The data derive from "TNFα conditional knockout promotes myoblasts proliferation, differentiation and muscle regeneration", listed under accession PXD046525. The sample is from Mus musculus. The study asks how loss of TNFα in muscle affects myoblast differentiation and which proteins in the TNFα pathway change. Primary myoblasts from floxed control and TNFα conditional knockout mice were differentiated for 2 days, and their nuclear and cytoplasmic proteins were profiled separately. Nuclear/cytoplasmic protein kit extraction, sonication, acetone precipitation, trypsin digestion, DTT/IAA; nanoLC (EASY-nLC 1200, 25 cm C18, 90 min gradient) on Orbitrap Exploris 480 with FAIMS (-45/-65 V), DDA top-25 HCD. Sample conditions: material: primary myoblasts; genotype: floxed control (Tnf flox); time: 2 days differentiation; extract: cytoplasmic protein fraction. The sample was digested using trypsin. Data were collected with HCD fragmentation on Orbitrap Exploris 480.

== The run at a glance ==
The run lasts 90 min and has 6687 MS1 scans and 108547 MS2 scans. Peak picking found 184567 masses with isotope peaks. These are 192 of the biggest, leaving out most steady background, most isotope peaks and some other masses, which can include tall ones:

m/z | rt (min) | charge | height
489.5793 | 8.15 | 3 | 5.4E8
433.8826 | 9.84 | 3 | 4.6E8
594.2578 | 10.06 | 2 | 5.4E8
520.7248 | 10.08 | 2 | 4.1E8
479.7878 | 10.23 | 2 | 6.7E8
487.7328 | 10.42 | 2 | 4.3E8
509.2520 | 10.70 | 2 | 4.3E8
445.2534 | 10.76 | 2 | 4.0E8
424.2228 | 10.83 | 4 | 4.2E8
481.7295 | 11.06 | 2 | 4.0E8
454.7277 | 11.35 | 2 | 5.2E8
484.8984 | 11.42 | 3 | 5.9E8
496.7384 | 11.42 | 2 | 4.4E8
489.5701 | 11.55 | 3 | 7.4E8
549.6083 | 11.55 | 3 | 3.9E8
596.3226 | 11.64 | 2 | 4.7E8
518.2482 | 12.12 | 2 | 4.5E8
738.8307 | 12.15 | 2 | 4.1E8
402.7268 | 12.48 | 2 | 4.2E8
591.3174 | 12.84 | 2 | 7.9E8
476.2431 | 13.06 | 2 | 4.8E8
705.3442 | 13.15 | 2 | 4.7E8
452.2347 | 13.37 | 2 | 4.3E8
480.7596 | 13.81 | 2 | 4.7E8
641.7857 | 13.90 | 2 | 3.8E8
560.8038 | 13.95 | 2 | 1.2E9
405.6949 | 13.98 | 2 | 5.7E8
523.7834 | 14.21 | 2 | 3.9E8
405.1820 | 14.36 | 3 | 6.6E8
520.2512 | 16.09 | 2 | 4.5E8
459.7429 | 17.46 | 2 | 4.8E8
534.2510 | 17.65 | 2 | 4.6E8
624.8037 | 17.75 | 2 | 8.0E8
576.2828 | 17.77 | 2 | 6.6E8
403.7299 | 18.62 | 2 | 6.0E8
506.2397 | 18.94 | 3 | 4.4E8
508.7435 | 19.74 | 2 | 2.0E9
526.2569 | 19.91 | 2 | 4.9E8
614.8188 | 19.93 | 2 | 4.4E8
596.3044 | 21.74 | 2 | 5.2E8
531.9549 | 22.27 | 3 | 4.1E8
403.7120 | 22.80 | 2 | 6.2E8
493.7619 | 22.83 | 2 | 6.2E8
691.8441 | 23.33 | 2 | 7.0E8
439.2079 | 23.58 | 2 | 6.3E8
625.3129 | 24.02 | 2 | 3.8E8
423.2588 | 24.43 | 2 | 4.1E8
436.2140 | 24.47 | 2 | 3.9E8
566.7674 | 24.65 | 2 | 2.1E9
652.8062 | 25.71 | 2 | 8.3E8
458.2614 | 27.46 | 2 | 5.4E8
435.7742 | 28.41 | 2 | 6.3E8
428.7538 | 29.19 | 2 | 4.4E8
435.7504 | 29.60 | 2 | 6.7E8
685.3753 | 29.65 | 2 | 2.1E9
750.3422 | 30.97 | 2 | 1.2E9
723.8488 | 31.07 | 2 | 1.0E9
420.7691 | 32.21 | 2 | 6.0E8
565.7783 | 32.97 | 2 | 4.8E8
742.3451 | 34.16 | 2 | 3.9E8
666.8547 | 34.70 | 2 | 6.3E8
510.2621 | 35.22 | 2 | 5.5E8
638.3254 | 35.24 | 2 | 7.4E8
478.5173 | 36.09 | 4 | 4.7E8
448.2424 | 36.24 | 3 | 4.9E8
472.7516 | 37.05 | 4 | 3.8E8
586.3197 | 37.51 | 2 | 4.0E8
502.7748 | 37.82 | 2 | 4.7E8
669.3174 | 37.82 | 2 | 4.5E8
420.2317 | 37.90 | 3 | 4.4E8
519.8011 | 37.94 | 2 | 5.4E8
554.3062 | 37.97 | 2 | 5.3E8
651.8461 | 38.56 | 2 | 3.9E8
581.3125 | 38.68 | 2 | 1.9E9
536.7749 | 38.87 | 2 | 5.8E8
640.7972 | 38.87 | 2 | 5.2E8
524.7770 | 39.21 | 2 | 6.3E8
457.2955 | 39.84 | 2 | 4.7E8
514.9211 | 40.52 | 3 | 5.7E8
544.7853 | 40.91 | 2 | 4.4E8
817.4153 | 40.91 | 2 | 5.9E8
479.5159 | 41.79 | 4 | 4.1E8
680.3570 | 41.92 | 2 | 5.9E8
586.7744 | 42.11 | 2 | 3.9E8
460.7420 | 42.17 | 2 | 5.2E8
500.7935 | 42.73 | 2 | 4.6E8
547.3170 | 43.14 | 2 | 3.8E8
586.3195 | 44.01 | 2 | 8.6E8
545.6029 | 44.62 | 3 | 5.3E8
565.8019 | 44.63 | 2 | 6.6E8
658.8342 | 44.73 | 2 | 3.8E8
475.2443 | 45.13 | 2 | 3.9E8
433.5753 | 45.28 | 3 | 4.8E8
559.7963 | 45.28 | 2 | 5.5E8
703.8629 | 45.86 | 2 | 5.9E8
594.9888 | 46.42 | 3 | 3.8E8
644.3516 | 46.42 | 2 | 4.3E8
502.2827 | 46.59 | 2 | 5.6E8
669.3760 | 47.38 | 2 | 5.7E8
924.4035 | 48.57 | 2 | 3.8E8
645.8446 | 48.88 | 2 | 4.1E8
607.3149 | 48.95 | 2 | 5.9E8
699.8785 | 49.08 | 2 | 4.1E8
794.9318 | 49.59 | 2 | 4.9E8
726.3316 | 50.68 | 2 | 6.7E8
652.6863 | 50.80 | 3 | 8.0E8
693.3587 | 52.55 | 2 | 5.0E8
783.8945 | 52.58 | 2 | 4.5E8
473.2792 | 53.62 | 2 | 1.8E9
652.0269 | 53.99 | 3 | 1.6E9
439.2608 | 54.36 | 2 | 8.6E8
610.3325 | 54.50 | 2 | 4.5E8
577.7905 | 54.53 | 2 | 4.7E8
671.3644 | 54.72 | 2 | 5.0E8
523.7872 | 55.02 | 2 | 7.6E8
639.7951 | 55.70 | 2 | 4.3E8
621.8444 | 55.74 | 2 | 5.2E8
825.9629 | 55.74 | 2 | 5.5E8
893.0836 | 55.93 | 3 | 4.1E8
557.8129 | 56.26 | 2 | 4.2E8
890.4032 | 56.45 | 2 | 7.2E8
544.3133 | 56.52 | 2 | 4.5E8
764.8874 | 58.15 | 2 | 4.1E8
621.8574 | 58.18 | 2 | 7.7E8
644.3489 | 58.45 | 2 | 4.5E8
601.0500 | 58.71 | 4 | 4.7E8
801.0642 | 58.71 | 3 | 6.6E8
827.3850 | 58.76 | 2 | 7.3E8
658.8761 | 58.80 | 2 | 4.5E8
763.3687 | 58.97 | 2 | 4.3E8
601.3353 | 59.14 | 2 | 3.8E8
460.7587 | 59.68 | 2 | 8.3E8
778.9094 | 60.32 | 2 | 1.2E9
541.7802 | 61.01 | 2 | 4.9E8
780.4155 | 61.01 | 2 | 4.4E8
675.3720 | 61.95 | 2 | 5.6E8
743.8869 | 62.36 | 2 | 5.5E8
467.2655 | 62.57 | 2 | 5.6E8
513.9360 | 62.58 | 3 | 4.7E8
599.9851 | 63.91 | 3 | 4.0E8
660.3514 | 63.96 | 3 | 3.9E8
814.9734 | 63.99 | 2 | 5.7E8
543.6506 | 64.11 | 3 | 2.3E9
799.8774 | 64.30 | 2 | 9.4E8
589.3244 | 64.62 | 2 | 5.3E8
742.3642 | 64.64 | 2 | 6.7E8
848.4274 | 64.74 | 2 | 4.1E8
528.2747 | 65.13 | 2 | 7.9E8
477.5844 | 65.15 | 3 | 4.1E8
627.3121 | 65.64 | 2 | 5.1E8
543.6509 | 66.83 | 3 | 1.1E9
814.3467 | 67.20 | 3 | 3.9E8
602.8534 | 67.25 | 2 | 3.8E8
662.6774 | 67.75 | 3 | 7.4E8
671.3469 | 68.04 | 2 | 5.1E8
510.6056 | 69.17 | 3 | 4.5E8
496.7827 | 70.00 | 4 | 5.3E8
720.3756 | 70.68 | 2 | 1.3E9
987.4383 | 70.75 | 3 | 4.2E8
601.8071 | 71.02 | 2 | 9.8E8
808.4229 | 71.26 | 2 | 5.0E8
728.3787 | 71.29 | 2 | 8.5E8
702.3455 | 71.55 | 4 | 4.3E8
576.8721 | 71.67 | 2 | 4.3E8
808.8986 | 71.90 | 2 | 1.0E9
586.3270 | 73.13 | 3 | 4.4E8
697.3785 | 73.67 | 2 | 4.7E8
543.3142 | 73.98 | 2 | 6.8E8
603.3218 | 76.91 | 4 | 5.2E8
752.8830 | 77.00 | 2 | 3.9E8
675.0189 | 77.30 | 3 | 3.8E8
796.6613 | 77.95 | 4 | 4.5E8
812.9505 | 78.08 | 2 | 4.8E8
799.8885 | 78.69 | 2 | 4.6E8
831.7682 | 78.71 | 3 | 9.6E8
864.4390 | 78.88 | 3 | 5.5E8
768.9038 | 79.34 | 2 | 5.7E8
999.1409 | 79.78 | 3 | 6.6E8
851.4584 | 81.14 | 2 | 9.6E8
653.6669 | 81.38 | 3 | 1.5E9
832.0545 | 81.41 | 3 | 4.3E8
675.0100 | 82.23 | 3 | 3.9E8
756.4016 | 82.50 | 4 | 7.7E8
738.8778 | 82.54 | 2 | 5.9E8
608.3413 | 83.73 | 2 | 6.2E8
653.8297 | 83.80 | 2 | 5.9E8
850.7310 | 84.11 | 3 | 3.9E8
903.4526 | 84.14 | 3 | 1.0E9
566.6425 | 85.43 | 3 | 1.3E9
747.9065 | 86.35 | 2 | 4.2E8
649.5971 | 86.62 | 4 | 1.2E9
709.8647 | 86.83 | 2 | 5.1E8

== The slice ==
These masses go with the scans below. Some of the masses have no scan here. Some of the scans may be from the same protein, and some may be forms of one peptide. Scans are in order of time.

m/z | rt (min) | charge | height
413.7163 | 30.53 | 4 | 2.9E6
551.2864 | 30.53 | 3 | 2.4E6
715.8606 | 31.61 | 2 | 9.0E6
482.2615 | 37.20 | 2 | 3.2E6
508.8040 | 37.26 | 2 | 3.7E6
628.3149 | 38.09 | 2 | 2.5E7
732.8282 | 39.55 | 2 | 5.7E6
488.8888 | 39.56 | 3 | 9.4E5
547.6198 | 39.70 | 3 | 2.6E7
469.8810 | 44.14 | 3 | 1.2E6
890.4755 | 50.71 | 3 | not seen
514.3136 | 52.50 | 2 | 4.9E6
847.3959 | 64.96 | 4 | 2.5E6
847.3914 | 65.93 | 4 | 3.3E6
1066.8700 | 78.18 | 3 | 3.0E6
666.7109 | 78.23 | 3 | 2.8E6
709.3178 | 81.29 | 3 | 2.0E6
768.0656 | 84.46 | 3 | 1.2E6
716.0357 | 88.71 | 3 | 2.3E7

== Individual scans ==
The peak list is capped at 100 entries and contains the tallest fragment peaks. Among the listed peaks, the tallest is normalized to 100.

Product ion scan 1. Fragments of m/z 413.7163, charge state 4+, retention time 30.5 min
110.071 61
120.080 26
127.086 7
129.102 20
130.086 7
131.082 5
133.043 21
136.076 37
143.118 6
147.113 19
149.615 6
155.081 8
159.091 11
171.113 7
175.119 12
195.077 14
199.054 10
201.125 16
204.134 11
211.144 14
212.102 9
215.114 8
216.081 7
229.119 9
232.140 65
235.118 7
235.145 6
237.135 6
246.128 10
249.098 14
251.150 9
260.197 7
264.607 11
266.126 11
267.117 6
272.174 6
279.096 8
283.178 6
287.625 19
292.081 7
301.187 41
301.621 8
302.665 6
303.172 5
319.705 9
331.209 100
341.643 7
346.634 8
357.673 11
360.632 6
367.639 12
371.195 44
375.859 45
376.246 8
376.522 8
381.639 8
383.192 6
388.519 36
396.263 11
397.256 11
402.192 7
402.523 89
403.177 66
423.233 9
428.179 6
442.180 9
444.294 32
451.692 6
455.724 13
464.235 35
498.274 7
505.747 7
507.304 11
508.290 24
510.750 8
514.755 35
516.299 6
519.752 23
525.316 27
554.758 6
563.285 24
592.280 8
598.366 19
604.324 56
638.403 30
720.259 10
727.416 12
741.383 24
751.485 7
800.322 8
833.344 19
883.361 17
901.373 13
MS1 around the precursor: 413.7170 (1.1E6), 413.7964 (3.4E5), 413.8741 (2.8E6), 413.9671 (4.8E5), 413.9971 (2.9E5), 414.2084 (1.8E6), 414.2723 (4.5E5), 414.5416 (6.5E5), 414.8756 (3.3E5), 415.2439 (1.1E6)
Call: C(+57.02)MVHSAGGTLIQHLK [99%]
Interpreted peaks: {"110.071": "imm. H", "638.403": "y5", "525.316": "y4", "508.290": "y4-NH3", "133.043": "a1", "129.102": "y1-H2O", "147.113": "y1", "883.361": "b9-H2O", "901.373": "b9", "507.304": "y4-H2O", "264.607": "b4²⁺", "397.256": "y3", "442.180": "b9-H2O²⁺", "319.705": "y5²⁺", "800.322": "b8", "376.246": "y6²⁺", "260.197": "y2", "751.485": "y6", "292.081": "b2", "130.086": "y1-NH3"}

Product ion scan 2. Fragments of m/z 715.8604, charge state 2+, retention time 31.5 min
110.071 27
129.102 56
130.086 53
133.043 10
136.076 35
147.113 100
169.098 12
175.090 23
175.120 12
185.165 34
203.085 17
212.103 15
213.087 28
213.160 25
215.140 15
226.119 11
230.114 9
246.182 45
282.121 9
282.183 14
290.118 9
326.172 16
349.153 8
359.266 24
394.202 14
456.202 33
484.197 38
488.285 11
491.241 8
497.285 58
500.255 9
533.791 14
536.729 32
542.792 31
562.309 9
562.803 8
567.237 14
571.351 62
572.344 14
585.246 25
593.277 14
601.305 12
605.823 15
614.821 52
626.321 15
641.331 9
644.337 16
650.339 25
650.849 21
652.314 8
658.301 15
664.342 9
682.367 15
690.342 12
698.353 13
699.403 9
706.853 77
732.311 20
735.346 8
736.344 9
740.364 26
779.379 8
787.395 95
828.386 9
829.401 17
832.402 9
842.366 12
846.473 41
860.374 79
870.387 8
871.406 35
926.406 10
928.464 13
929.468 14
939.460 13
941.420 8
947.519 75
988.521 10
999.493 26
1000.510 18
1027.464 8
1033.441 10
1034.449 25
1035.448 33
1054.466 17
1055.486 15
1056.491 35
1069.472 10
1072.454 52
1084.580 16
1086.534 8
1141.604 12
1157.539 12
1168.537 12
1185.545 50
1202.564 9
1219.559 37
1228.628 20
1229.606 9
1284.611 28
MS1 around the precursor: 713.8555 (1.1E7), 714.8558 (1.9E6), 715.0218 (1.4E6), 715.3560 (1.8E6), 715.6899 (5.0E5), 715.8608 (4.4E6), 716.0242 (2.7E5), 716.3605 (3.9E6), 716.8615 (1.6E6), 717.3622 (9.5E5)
Call: MASGHTFQPDLVK [99%]
Interpreted peaks: {"147.113": "y1", "860.374": "b8", "706.853": "precursor-H2O²⁺", "947.519": "y8", "571.351": "y5", "129.102": "y1-H2O", "130.086": "y1-NH3", "614.821": "y11²⁺", "1072.454": "b10", "1185.545": "b11", "246.182": "y2", "846.473": "y7", "484.197": "b5", "185.165": "int LV-CO", "456.202": "a5", "536.729": "b10²⁺", "542.792": "y9²⁺", "213.087": "int PD", "1284.611": "b12", "110.071": "imm. H", "585.246": "b6", "650.339": "y12²⁺", "213.160": "int LV", "359.266": "y3", "175.090": "a2", "1228.628": "y11", "732.311": "b7", "203.085": "b2", "1084.580": "y9", "326.172": "int PDL", "567.237": "b6-H2O", "593.277": "b11²⁺", "533.791": "y9-H2O²⁺", "1157.539": "a11", "842.366": "b8-H2O", "1141.604": "y10", "226.119": "int QP", "699.403": "y6", "282.121": "int SGH", "641.331": "y12-H2O²⁺", "290.118": "b3"}

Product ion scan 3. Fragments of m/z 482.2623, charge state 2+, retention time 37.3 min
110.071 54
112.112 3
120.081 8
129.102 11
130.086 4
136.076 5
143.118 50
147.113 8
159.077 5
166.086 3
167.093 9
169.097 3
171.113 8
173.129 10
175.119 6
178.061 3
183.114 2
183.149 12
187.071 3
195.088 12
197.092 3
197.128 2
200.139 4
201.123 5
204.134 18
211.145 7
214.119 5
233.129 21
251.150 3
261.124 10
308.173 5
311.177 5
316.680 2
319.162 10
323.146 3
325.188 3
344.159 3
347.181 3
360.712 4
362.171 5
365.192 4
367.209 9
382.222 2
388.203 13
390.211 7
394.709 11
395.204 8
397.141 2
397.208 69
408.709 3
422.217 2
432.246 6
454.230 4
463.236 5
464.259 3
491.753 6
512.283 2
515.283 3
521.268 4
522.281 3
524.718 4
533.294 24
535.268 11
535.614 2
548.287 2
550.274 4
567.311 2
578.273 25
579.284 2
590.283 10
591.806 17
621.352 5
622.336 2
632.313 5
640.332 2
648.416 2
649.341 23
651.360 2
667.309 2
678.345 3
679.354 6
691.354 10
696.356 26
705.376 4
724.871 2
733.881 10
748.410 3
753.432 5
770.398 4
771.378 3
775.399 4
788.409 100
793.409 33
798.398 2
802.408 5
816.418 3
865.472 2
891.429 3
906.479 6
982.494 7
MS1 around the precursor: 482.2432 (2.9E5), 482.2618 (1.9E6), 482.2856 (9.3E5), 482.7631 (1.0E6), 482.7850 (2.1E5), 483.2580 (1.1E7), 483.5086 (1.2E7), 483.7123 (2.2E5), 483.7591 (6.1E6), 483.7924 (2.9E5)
Call: GIPYTLN(+0.98)GK [99%]
Interpreted peaks: {"397.208": "y7²⁺", "143.118": "a2", "793.409": "y7", "696.356": "y6", "533.294": "y5", "204.134": "y2", "388.203": "y7-H2O²⁺", "129.102": "y1-H2O", "319.162": "y3", "590.283": "int PYTLN(+0.98)", "171.113": "b2", "147.113": "y1", "432.246": "y4", "362.171": "int PYT", "136.076": "imm. Y", "130.086": "y1-NH3", "775.399": "y7-H2O", "678.345": "y6-H2O", "344.159": "int PYT-H2O", "515.283": "y5-H2O"}

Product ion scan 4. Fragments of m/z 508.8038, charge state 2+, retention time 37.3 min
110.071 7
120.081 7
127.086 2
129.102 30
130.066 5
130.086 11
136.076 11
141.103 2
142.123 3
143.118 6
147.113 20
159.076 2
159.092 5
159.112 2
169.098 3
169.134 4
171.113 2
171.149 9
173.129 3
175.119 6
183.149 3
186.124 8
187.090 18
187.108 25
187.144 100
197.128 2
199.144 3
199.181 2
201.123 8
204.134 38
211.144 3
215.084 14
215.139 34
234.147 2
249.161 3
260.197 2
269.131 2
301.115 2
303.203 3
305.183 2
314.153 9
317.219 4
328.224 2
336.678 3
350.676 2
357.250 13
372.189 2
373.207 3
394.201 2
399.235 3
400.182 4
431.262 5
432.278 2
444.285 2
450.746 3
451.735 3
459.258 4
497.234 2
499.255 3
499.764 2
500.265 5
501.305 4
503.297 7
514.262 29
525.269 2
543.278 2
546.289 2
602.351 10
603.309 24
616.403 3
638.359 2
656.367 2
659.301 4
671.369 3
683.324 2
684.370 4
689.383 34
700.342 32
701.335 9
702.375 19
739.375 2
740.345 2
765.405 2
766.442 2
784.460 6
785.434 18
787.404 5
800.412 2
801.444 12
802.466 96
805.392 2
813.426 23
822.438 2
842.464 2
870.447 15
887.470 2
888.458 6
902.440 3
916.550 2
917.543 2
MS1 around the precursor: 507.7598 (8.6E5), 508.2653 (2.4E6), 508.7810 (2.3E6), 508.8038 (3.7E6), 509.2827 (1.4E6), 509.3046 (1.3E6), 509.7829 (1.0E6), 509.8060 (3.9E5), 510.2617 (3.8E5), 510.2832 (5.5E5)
Call: TILSTGSPLK [99%]
Interpreted peaks: {"187.144": "a2", "802.466": "y8", "215.139": "b2", "689.383": "y7", "129.102": "y1-H2O", "147.113": "y1", "785.434": "y8-NH3", "357.250": "y3", "130.086": "y1-NH3", "602.351": "y6", "201.123": "int LS", "784.460": "y8-H2O", "501.305": "y5", "183.149": "int PL-CO", "336.678": "y7-NH3²⁺", "671.369": "y7-H2O", "173.129": "int LS-CO", "211.144": "int PL", "328.224": "b3", "444.285": "y4", "159.076": "int TG", "260.197": "y2", "197.128": "b2-H2O"}

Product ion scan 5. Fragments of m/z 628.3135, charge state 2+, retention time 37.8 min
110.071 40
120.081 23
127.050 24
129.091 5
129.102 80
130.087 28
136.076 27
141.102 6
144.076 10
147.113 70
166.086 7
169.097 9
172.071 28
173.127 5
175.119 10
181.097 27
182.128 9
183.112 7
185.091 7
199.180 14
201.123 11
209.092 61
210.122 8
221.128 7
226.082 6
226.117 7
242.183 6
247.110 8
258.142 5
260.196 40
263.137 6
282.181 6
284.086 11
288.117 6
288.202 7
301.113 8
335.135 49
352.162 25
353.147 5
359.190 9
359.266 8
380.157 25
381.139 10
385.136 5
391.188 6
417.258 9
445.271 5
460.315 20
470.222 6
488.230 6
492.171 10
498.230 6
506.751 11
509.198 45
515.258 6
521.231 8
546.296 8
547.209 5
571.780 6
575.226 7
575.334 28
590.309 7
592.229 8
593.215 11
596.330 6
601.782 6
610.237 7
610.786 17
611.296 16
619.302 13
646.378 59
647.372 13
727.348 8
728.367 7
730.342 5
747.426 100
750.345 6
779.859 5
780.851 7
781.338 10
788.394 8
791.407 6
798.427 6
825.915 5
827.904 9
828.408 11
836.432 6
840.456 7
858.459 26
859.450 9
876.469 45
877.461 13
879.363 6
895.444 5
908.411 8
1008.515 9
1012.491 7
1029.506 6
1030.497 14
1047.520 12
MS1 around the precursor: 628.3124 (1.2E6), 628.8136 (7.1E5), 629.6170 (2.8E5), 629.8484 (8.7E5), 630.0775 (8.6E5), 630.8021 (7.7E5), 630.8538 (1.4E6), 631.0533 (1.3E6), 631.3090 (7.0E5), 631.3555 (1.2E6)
Call: (-17.03)-QPGNETADTVLK [99%]
Interpreted peaks: {"747.426": "y7", "129.102": "y1-H2O", "147.113": "y1", "209.092": "b2", "646.378": "y6", "509.198": "b5", "876.469": "y8", "260.196": "y2", "130.087": "y1-NH3", "575.334": "y5", "172.071": "int GN", "181.097": "a2", "858.459": "y8-H2O", "380.157": "b4", "352.162": "a4", "460.315": "y4", "1030.497": "y10-NH3", "619.302": "precursor-H2O²⁺", "1047.520": "y10", "201.123": "int TV", "593.215": "b6-NH3", "144.076": "int GN-CO", "492.171": "b5-NH3", "859.450": "y8-NH3", "359.266": "y3", "301.113": "int GNE", "592.229": "b6-H2O", "183.112": "int TV-H2O", "288.117": "int TAD", "515.258": "y10-H2O²⁺", "173.127": "int TV-CO"}

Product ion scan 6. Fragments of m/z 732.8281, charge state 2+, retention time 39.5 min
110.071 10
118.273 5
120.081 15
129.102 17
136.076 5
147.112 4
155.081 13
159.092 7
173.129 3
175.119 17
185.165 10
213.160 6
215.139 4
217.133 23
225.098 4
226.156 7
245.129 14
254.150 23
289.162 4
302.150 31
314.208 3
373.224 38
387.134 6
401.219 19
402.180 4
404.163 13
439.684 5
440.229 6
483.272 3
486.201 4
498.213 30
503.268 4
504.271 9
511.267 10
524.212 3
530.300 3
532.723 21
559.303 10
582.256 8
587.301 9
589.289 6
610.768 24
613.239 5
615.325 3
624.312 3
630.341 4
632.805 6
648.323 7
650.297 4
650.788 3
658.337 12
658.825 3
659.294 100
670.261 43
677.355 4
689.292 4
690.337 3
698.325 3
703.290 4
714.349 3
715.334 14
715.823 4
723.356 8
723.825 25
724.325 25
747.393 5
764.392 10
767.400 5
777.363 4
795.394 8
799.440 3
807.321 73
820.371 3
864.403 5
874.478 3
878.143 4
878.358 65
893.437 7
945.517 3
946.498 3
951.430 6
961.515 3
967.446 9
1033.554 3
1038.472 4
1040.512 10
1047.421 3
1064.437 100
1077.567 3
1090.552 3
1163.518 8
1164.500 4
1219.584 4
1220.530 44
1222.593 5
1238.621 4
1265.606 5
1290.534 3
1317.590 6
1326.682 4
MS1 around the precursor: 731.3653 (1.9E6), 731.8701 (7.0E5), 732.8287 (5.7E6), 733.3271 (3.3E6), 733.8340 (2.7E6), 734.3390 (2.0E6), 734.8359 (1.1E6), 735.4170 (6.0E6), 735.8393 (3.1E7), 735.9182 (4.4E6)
Call: FPGVWAHGDYC(+57.02)R [99%]
Interpreted peaks: {"1064.437": "y8", "659.294": "y11²⁺", "807.321": "y6", "878.358": "y7", "1220.530": "y10", "670.261": "y5", "373.224": "a4", "302.150": "b3", "498.213": "y3", "724.325": "precursor-H2O²⁺ 13C", "723.825": "precursor-H2O²⁺", "610.768": "y10²⁺", "217.133": "a2", "254.150": "int PGV", "532.723": "y8²⁺", "401.219": "b4", "175.119": "y1", "120.081": "imm. F", "245.129": "b2", "404.163": "y6²⁺", "155.081": "int PG", "658.337": "b6", "559.303": "a5", "110.071": "imm. H", "511.267": "int PGVWA", "587.301": "b5", "967.446": "b9", "795.394": "b7", "582.256": "y9²⁺", "159.092": "imm. W", "648.323": "int PGVWAH", "440.229": "int PGVW", "1317.590": "y11", "767.400": "a7", "136.076": "imm. Y", "439.684": "y7²⁺", "613.239": "y4", "630.341": "a6", "1047.421": "y8-NH3", "524.212": "y8-NH3²⁺", "1290.534": "b11"}

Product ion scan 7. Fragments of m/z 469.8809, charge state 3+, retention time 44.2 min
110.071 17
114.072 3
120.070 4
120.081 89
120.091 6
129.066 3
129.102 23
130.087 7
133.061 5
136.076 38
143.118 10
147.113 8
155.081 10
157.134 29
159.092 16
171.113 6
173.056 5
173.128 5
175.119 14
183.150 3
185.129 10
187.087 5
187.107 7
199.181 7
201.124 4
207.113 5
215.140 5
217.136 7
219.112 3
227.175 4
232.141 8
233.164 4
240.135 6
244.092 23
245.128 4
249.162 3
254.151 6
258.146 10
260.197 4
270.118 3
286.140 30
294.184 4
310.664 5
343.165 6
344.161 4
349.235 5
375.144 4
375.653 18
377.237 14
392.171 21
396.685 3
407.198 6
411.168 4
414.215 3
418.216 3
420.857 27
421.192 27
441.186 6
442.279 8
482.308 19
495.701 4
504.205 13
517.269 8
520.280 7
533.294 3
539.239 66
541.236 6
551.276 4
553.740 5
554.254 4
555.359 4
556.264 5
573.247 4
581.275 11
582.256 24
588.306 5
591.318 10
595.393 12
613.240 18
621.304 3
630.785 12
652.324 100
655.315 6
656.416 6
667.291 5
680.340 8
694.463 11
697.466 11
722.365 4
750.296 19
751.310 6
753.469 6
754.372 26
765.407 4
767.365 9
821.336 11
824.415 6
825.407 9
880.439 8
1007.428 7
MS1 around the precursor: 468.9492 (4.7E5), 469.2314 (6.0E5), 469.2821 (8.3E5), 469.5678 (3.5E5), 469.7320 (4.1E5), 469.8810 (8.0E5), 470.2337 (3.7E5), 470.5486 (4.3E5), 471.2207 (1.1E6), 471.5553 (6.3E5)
Compared with scan 6, the neutral mass is about 57.02 Da lighter. The peaks in common include that scan's b2 and y1. Shifted by that mass, divided by the ion's charge: scan 6's y3 to 441.186, y5 to 613.240, y6 to 750.296, y6²⁺ to 375.653, y7 to 821.336.
Call: FPGVWAHGDYCR [99%]
Interpreted peaks: {"120.081": "imm. F", "136.076": "imm. Y", "421.192": "y11³⁺ 13C", "420.857": "y11³⁺", "582.256": "y10²⁺", "750.296": "y6", "613.240": "y5", "375.653": "y6²⁺", "110.071": "imm. H", "159.092": "imm. W", "175.119": "y1", "504.205": "y8²⁺", "630.785": "y11²⁺", "821.336": "y7", "217.136": "a2", "1007.428": "y8", "254.151": "int PGV", "441.186": "y3", "553.740": "y9²⁺", "411.168": "y7²⁺", "245.128": "b2", "495.701": "y8-NH3²⁺", "573.247": "y10-H2O²⁺", "414.215": "int GVWA"}

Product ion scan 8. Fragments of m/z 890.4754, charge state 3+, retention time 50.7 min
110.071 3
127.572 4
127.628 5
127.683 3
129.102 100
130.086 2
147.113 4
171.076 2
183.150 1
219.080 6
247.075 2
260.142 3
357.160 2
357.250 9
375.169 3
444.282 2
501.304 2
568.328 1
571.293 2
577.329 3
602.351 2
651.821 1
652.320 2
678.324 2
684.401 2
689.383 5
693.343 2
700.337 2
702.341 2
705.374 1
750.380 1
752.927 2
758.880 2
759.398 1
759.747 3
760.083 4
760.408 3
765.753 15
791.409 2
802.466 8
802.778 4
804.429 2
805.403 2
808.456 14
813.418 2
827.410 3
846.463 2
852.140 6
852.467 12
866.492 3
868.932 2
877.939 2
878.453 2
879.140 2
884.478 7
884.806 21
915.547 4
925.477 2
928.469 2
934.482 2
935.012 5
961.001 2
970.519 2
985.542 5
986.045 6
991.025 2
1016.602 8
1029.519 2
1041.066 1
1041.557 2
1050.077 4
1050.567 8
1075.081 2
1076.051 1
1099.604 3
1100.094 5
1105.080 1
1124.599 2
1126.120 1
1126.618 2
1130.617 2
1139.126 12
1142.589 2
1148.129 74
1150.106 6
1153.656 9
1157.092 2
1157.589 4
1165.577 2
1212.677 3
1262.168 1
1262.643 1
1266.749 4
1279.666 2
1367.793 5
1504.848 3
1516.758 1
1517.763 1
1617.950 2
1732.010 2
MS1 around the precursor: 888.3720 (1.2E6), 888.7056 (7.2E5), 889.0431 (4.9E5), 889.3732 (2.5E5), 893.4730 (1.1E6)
Compared with scan 4, the neutral mass is about 1652.81 Da heavier. Shared peaks include that scan's y1, y3, y4, y5, y6, y7 and y8.
Call: DMKPVETHNLHTLHTILSTGSPLK [99%]
Interpreted peaks: {"129.102": "y1-H2O", "1148.129": "y21²⁺", "884.806": "precursor-NH3³⁺", "765.753": "y21³⁺", "808.456": "y22³⁺", "1139.126": "y21-H2O²⁺", "357.250": "y3", "1153.656": "y11", "802.466": "y8", "1016.602": "y10", "884.478": "precursor-H2O³⁺", "986.045": "y18²⁺ 13C", "219.080": "a2", "689.383": "y7", "1367.793": "y13", "935.012": "y17²⁺", "985.542": "y18²⁺", "915.547": "y9", "1050.077": "y19²⁺", "1157.589": "b21²⁺ 13C", "147.113": "y1", "1266.749": "y12", "1504.848": "y14", "375.169": "b3", "827.410": "b14²⁺", "1099.604": "y20²⁺", "260.142": "int MK", "577.329": "y11²⁺", "866.492": "y16²⁺", "110.071": "imm. H", "991.025": "b17²⁺", "602.351": "y6", "357.160": "b3-H2O", "752.927": "y14²⁺", "247.075": "b2", "684.401": "y13²⁺", "702.341": "b12²⁺", "1041.557": "y19-NH3²⁺", "758.880": "b13²⁺", "693.343": "b12-H2O²⁺", "868.932": "b15-H2O²⁺", "501.304": "y5", "444.282": "y4", "1157.092": "b21²⁺", "678.324": "int PVETHN", "925.477": "b16-H2O²⁺", "1165.577": "b10", "877.939": "b15²⁺", "934.482": "b16²⁺", "571.293": "b5", "652.320": "b11²⁺ 13C", "1617.950": "y15", "130.086": "y1-NH3", "700.337": "b6", "1076.051": "b19-H2O²⁺", "1517.763": "b13 13C", "1262.168": "b23²⁺", "750.380": "b13-NH3²⁺", "1041.066": "y19-H2O²⁺", "1516.758": "b13", "651.821": "b11²⁺", "568.328": "y11-H2O²⁺"}

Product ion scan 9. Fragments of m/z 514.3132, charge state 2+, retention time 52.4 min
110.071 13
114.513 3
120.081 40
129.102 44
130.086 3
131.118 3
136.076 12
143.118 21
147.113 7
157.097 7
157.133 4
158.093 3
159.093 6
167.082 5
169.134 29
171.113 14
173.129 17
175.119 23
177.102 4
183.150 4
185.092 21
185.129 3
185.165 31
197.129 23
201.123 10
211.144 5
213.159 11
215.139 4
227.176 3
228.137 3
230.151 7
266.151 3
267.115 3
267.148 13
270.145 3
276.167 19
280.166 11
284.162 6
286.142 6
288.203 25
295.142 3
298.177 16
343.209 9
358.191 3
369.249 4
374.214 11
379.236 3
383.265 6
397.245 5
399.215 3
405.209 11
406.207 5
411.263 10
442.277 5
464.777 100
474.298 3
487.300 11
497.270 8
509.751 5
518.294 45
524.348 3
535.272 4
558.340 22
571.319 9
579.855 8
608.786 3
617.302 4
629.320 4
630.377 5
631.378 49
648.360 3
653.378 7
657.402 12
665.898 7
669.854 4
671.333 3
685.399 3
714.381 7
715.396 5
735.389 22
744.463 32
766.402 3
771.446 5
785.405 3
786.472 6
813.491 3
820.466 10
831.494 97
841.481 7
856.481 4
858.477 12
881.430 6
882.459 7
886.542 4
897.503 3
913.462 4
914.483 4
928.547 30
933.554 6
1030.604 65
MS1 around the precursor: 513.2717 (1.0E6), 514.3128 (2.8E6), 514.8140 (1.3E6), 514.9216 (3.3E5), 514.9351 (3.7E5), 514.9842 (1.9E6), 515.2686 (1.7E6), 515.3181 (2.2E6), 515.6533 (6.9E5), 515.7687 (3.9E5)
Call: VPSLILETR [99%]
Interpreted peaks: {"464.777": "y8²⁺", "831.494": "y7", "631.378": "y5", "518.294": "y4", "744.463": "y6", "928.547": "y8", "169.134": "a2", "197.129": "b2", "175.119": "y1", "276.167": "y2", "298.177": "int PSL", "280.166": "int PSL-H2O", "405.209": "y3", "411.263": "int PSLI", "284.162": "b3", "397.245": "b4", "369.249": "a4", "158.093": "y1-NH3", "524.348": "int PSLIL", "379.236": "b4-H2O", "813.491": "y7-H2O", "266.151": "b3-H2O"}

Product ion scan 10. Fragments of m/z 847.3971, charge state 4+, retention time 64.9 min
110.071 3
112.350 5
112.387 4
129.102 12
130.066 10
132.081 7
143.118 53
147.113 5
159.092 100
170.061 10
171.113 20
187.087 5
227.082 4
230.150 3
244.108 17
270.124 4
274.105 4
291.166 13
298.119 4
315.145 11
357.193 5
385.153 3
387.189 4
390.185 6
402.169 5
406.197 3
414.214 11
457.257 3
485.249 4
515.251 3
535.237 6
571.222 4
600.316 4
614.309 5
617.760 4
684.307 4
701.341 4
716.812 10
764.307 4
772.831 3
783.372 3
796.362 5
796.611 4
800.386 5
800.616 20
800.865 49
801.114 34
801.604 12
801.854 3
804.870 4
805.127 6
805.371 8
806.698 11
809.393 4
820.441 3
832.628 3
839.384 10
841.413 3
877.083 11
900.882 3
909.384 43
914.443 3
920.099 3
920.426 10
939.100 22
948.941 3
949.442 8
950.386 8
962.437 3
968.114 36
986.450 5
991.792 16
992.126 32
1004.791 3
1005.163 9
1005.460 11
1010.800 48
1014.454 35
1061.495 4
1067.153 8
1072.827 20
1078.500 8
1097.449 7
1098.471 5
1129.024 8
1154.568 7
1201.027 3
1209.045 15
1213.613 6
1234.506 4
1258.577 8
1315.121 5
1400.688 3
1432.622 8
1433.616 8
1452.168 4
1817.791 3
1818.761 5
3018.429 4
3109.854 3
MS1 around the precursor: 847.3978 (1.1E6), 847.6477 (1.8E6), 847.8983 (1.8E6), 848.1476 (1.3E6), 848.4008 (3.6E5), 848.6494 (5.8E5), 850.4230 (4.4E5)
Call: AVWGASGELVC(+57.02)TKPIPC(+57.02)QPTHFWNDEN(+0.98)GSK [99%]
Interpreted peaks: {"159.092": "imm. W", "143.118": "a2", "1010.800": "y27³⁺", "909.384": "y15²⁺", "968.114": "y25³⁺", "1014.454": "y17²⁺", "992.126": "y26³⁺ 13C", "939.100": "y24³⁺", "1072.827": "y28³⁺", "171.113": "b2", "244.108": "int WG", "991.792": "y26³⁺", "1209.045": "y20²⁺", "291.166": "y3", "129.102": "y1-H2O", "877.083": "y22³⁺", "414.214": "b4", "315.145": "int WGA", "1005.460": "y17-H2O²⁺", "716.812": "y12²⁺", "839.384": "y21³⁺", "920.426": "y23³⁺ 13C", "1258.577": "y21²⁺", "1078.500": "y18²⁺", "1433.616": "y12 13C", "1432.622": "y12", "950.386": "y8", "1129.024": "y19²⁺", "805.371": "y28⁴⁺ 13C2", "1097.449": "y9", "535.237": "y5", "805.127": "y28⁴⁺ 13C", "357.193": "b3", "1315.121": "y22²⁺", "147.113": "y1", "804.870": "y28⁴⁺", "274.105": "int SGE", "617.760": "y10²⁺", "485.249": "b5", "764.307": "y7", "387.189": "int SGEL", "1234.506": "y10", "920.099": "y23³⁺", "457.257": "a5", "900.882": "y15-NH3²⁺", "230.150": "int TK", "406.197": "y4", "110.071": "imm. H"}

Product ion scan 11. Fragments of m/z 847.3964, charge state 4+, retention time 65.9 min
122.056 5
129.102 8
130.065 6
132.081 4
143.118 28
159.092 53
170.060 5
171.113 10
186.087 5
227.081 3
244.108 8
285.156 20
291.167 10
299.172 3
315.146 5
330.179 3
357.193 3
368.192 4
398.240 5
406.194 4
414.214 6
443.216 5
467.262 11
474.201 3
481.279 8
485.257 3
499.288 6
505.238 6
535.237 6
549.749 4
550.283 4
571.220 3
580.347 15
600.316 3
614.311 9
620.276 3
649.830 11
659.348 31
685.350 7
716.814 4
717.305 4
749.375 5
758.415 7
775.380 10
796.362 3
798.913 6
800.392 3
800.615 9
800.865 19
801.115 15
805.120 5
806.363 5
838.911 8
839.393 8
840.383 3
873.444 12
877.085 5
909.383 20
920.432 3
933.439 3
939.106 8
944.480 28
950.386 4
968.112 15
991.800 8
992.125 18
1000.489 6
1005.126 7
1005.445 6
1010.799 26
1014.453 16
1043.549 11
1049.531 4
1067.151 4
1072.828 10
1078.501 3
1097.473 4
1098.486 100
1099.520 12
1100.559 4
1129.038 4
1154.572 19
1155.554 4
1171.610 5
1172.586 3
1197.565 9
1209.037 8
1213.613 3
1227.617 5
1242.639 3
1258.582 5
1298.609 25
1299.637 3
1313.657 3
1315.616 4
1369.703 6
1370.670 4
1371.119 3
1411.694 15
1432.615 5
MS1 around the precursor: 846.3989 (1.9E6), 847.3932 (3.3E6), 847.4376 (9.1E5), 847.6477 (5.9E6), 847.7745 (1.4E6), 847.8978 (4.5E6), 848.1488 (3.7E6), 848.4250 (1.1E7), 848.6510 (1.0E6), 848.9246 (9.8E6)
The same precursor as scan 10. Shared peaks include scan 10's y21²⁺, y21³⁺, y22³⁺, y24³⁺, y25³⁺, y26³⁺, y27³⁺ and y28³⁺.
Call: AVWGASGELVC(+57.02)TKPIPC(+57.02)QPTHFWNDEN(+0.98)GSK [98%]
Interpreted peaks: {"159.092": "imm. W", "143.118": "a2", "1010.799": "y27³⁺", "909.383": "y15²⁺", "1014.453": "y17²⁺", "968.112": "y25³⁺", "171.113": "b2", "291.167": "y3", "1072.828": "y28³⁺", "991.800": "y26³⁺", "839.393": "y21³⁺", "129.102": "y1-H2O", "1209.037": "y20²⁺", "939.106": "y24³⁺", "414.214": "b4", "535.237": "y5", "1005.445": "y17-H2O²⁺", "315.146": "int WGA", "806.363": "y20³⁺", "1258.582": "y21²⁺", "877.085": "y22³⁺", "1432.615": "y12", "406.194": "y4", "950.386": "y8", "1097.473": "y9", "716.814": "y12²⁺", "1129.038": "y19²⁺", "485.257": "b5", "1078.501": "y18²⁺", "1371.119": "y23-NH3²⁺", "357.193": "b3"}

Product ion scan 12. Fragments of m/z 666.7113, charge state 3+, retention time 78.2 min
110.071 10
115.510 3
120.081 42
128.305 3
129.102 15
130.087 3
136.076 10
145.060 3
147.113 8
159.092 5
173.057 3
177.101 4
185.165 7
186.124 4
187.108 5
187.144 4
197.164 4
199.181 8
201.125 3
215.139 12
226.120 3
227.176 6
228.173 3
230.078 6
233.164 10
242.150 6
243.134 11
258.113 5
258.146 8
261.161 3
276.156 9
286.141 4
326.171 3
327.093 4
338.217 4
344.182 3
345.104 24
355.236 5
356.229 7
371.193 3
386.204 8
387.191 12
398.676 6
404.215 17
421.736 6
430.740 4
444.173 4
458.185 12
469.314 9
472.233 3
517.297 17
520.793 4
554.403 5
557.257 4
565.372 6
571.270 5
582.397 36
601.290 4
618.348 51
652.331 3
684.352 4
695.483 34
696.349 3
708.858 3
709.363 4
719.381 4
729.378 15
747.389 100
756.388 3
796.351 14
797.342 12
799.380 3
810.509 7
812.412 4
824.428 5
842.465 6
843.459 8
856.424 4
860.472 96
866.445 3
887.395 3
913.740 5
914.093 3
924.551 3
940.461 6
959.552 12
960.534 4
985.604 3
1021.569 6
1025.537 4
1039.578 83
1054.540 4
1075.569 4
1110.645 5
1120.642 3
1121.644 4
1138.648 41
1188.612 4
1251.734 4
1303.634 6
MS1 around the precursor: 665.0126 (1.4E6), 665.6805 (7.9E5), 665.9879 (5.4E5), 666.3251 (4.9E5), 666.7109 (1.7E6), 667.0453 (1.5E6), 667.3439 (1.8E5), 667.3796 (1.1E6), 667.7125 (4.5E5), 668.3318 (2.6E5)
Call: KVQLLLN(+0.98)GGDVLETLQEK [99%]
Interpreted peaks: {"747.389": "y6", "860.472": "y7", "1039.578": "b10", "618.348": "y5", "1138.648": "b11", "582.397": "b5", "695.483": "b6", "345.104": "int N(+0.98)GGD", "517.297": "y4", "404.215": "y3", "729.378": "y6-H2O", "129.102": "y1-H2O", "387.191": "y3-NH3", "215.139": "int TL", "243.134": "int LE", "469.314": "b4", "276.156": "y2", "199.181": "int LL-CO", "258.146": "y2-H2O", "147.113": "y1", "386.204": "y3-H2O", "356.229": "b3", "810.509": "b7", "1021.569": "b10-H2O", "842.465": "y7-H2O", "242.150": "int QL", "1303.634": "y12", "421.736": "y7-H2O²⁺", "565.372": "b5-NH3", "230.078": "int N(+0.98)GG", "227.176": "int LL", "355.236": "int QLL", "554.403": "a5", "1121.644": "b11-H2O 13C", "430.740": "y7²⁺", "187.144": "int TL-CO", "1251.734": "b12", "1188.612": "y11", "286.141": "int LN(+0.98)G", "338.217": "b3-H2O", "1120.642": "b11-H2O", "344.182": "int LET", "371.193": "int LQE", "130.087": "y1-NH3", "173.057": "int N(+0.98)G", "924.551": "b9", "145.060": "int N(+0.98)G-CO", "326.171": "int LET-H2O", "228.173": "b2"}

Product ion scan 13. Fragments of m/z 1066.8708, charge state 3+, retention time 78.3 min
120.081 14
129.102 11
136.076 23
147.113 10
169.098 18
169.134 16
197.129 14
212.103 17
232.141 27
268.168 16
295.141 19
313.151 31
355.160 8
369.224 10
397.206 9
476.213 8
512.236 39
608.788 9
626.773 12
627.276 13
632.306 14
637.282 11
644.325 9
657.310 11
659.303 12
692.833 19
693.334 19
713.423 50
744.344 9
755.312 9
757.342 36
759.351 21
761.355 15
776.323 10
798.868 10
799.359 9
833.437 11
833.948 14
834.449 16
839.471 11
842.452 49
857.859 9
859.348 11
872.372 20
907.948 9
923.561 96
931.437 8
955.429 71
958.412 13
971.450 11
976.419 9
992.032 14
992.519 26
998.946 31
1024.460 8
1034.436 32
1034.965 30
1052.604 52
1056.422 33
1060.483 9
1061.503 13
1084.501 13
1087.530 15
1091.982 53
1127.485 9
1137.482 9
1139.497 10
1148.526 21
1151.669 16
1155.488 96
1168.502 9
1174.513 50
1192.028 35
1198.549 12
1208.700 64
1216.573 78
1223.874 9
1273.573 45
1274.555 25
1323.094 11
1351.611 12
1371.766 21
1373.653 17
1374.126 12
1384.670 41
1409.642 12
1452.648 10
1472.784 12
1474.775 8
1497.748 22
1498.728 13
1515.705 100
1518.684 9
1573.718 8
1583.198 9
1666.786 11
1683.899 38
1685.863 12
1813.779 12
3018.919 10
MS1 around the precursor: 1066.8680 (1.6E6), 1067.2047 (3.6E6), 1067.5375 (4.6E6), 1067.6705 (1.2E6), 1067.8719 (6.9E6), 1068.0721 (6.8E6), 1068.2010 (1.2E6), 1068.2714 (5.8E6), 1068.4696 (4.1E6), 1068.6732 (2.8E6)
Call: KDEGLTN(+0.98)GGTLEPAMPNTYGVEPLPQEVLK [98%]
Interpreted peaks: {"1515.705": "b15", "923.561": "y8", "1216.573": "b12", "1208.700": "y11", "1052.604": "y9", "713.423": "y6", "842.452": "y15²⁺", "1384.670": "b14", "1683.899": "y15", "313.151": "int PNT", "136.076": "imm. Y", "759.351": "b7", "1371.766": "y12", "693.334": "b14²⁺ 13C", "295.141": "int PNT-H2O", "692.833": "b14²⁺", "834.449": "y15-NH3²⁺ 13C", "1151.669": "y10", "1087.530": "b11", "632.306": "int PNTYGV", "833.948": "y15-NH3²⁺", "992.032": "y18²⁺", "1472.784": "y13", "1198.549": "b12-H2O", "657.310": "b13²⁺", "129.102": "y1-H2O", "833.437": "y15-H2O²⁺", "147.113": "y1", "799.359": "b8-NH3", "644.325": "b6", "608.788": "b12²⁺", "476.213": "int PNTY", "1024.460": "b20²⁺", "355.160": "b3-H2O"}

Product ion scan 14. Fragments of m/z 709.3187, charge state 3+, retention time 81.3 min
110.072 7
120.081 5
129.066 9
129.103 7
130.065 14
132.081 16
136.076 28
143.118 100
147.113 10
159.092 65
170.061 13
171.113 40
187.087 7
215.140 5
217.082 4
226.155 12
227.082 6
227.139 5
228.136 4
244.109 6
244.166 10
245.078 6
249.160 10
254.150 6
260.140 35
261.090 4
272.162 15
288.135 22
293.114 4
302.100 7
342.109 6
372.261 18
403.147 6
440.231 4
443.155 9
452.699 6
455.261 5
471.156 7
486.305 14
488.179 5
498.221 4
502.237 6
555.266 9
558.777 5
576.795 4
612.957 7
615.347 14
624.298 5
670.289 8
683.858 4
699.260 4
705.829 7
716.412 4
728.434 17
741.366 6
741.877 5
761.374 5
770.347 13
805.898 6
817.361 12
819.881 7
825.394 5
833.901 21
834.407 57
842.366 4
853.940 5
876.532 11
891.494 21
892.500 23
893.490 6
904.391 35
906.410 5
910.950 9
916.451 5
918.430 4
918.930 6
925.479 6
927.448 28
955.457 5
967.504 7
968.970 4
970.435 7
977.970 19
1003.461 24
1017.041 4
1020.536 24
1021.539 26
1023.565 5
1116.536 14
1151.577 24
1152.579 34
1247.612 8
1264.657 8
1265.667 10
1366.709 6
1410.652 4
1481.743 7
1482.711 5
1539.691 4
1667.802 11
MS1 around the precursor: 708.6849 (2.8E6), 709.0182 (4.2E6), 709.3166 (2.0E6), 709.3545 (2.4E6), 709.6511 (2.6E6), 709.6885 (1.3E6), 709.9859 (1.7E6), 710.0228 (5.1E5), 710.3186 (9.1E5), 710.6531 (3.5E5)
Call: WGDEVEYMLVSFDHENR [99%]
Interpreted peaks: {"159.092": "imm. W", "904.391": "y7", "136.076": "imm. Y", "1003.461": "y8", "1116.536": "y9", "770.347": "y12²⁺", "817.361": "y6", "555.266": "y4", "670.289": "y5", "705.829": "y11²⁺", "819.881": "y13²⁺", "110.072": "imm. H", "970.435": "y16²⁺", "302.100": "int GDE", "452.699": "y7²⁺", "244.109": "b2", "502.237": "y8²⁺", "558.777": "y9²⁺", "624.298": "y10²⁺", "120.081": "imm. F", "488.179": "b4", "1410.652": "y11", "1539.691": "y12"}
Likely interfering peptide: GITWGEDTLMEYLENPKK, charge 3, m/z 708.68; its peaks: y1 147.113, b2 171.113, b3 272.162, y3 372.261, y4 486.305, y5 615.347, y6 728.434, y7 891.494, y8 1020.536, y9 1151.577, y10 1264.657

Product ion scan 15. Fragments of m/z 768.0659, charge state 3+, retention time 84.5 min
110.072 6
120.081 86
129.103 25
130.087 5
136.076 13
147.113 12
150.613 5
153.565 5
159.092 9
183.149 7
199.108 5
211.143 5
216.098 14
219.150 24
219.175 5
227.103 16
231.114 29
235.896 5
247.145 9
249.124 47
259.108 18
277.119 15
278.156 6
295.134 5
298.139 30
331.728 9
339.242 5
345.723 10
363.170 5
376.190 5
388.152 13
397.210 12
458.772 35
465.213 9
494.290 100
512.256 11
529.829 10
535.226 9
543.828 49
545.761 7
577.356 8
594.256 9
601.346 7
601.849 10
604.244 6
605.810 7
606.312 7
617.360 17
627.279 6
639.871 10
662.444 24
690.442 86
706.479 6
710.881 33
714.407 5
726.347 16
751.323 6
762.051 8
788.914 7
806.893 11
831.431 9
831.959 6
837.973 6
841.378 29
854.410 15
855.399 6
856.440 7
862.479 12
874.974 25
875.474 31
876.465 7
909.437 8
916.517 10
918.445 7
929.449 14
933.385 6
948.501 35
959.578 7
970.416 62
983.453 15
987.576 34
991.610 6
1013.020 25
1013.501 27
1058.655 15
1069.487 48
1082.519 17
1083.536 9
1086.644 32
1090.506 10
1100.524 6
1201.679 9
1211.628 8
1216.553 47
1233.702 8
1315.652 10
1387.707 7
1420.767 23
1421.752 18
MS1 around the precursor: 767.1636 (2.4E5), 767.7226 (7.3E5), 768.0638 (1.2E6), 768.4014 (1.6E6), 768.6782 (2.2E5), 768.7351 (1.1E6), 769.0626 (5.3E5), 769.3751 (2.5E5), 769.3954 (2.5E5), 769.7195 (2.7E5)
Call: RLHLGIPEAVFVEDVDSFMK [99%]
Interpreted peaks: {"494.290": "b9²⁺", "690.442": "b6", "120.081": "imm. F", "970.416": "y8", "543.828": "b10²⁺", "1069.487": "y9", "1216.553": "y10", "458.772": "b8²⁺", "987.576": "b9", "1086.644": "b10", "298.139": "int PEA", "841.378": "y7", "1013.020": "b18²⁺", "129.103": "y1-H2O", "662.444": "a6", "219.150": "int VF-CO", "617.360": "b11²⁺", "726.347": "y6", "227.103": "int PE", "854.410": "y15-H2O²⁺", "397.210": "int GIPE", "147.113": "y1", "512.256": "y4", "806.893": "y14²⁺", "345.723": "b6²⁺", "247.145": "int VF", "577.356": "b5", "762.051": "precursor-H2O³⁺", "1233.702": "b11", "959.578": "a9", "788.914": "b14²⁺", "183.149": "int IP-CO", "627.279": "y5", "278.156": "y2", "110.072": "imm. H", "130.087": "y1-NH3", "199.108": "int PE-CO", "211.143": "int IP", "376.190": "int FVE"}

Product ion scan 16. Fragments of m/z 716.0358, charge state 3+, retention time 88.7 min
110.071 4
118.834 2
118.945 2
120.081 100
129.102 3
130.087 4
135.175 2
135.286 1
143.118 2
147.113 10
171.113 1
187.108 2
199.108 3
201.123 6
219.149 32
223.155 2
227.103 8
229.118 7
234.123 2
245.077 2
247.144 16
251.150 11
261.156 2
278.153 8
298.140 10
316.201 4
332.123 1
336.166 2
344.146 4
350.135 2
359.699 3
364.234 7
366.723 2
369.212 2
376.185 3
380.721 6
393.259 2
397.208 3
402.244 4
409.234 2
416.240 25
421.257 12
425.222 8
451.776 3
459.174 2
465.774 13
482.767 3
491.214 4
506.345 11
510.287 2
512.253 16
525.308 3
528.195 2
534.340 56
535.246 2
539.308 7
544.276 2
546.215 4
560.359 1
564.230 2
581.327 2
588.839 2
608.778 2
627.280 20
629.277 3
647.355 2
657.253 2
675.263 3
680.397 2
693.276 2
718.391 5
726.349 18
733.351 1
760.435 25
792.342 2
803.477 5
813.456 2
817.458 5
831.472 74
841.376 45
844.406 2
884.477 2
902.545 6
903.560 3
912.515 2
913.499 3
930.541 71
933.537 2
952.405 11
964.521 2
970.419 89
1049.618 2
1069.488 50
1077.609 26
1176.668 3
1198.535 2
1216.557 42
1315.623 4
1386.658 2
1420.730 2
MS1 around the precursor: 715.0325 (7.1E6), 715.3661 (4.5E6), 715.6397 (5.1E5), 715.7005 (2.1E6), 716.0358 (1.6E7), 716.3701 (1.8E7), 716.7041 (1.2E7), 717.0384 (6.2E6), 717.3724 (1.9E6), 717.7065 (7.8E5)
Against scan 15, the neutral mass is about 156.09 Da lighter. Shared peaks include scan 15's y2, y4, y5, y6, y7, y8, y9 and y10. Moved by the same mass, divided by the ion's charge: scan 15's b5 to 421.257 (b4 here), b6 to 534.340 (b5 here), b8²⁺ to 380.721 (b7²⁺ here), b9 to 831.472 (b8 here), b9²⁺ to 416.240 (b8²⁺ here).
Call: LHLGIPEAVFVEDVDSFMK [99%]
Interpreted peaks: {"120.081": "imm. F", "970.419": "y8", "831.472": "b8", "930.541": "b9", "534.340": "b5", "1069.488": "y9", "841.376": "y7", "1216.557": "y10", "219.149": "int VF-CO", "1077.609": "b10", "416.240": "b8²⁺", "760.435": "b7", "627.280": "y5", "726.349": "y6", "512.253": "y4", "247.144": "int VF", "465.774": "b9²⁺", "421.257": "b4", "506.345": "a5", "251.150": "b2", "952.405": "y8-H2O", "147.113": "y1", "298.140": "int PEA", "278.153": "y2", "227.103": "int PE", "425.222": "y3", "539.308": "b10²⁺", "229.118": "int VE", "364.234": "b3", "902.545": "a9", "380.721": "b7²⁺", "201.123": "int VE-CO", "803.477": "a8", "130.087": "y1-NH3", "1315.623": "y11", "316.201": "b6²⁺", "491.214": "int FVED", "344.146": "int VED", "110.071": "imm. H", "129.102": "y1-H2O", "397.208": "int GIPE", "376.185": "int FVE", "1176.668": "b11", "199.108": "int PE-CO", "1198.535": "y10-H2O", "245.077": "int ED", "1049.618": "a10", "544.276": "int PEAVF", "535.246": "y9²⁺", "143.118": "int LG-CO", "608.778": "y10²⁺", "393.259": "a4", "350.135": "int DSF", "813.456": "b8-H2O", "459.174": "int EDVD", "588.839": "b11²⁺", "1386.658": "y12", "223.155": "a2", "171.113": "int LG", "332.123": "int DSF-H2O"}

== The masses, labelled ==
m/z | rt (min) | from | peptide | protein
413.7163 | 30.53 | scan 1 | C(+57.02)MVHSAGGTLIQHLK | Aacs
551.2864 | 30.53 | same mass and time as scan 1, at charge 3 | C(+57.02)MVHSAGGTLIQHLK | Aacs
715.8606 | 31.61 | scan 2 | MASGHTFQPDLVK | Aacs
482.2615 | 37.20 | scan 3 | GIPYTLN(+0.98)GK | Aacs
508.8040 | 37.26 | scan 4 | TILSTGSPLK | Aacs
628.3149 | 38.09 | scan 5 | (-17.03)-QPGNETADTVLK | Vbp1
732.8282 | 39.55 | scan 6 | FPGVWAHGDYC(+57.02)R | Aacs
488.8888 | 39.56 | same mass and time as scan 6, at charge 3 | FPGVWAHGDYC(+57.02)R | Aacs
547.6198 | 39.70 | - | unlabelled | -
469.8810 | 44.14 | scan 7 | FPGVWAHGDYCR | Aacs
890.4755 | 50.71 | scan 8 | DMKPVETHNLHTLHTILSTGSPLK | Aacs
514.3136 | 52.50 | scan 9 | VPSLILETR | Aacs
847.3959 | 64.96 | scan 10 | AVWGASGELVC(+57.02)TKPIPC(+57.02)QPTHFWNDEN(+0.98)GSK | Aacs
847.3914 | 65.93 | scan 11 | AVWGASGELVC(+57.02)TKPIPC(+57.02)QPTHFWNDEN(+0.98)GSK | Aacs
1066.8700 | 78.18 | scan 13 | KDEGLTN(+0.98)GGTLEPAMPNTYGVEPLPQEVLK | Mcm2
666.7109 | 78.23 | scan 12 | KVQLLLN(+0.98)GGDVLETLQEK | Gclc
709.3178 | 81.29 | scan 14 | WGDEVEYMLVSFDHENR | Gclc
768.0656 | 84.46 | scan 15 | RLHLGIPEAVFVEDVDSFMK | Vbp1
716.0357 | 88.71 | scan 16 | LHLGIPEAVFVEDVDSFMK | Vbp1

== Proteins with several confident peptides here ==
- Scans 1, 2, 3, 4, 6, 7, 8, 9, 10 and 11: 8 peptides of Acetoacetyl-CoA synthetase (Aacs, Q9D2R0). These scans cover residues 299-313, 392-415, 477-506, 515-526, 589-601 and 616-633 of its 672 residues.
- Scans 5, 15 and 16: 3 peptides of Prefoldin subunit 3 (Vbp1, P61759). These scans cover residues 19-50 of its 196 residues.
- Scans 12 and 14: 2 peptides of Glutamate--cysteine ligase catalytic subunit (Gclc, P97494). These scans cover residues 47-81 of its 637 residues.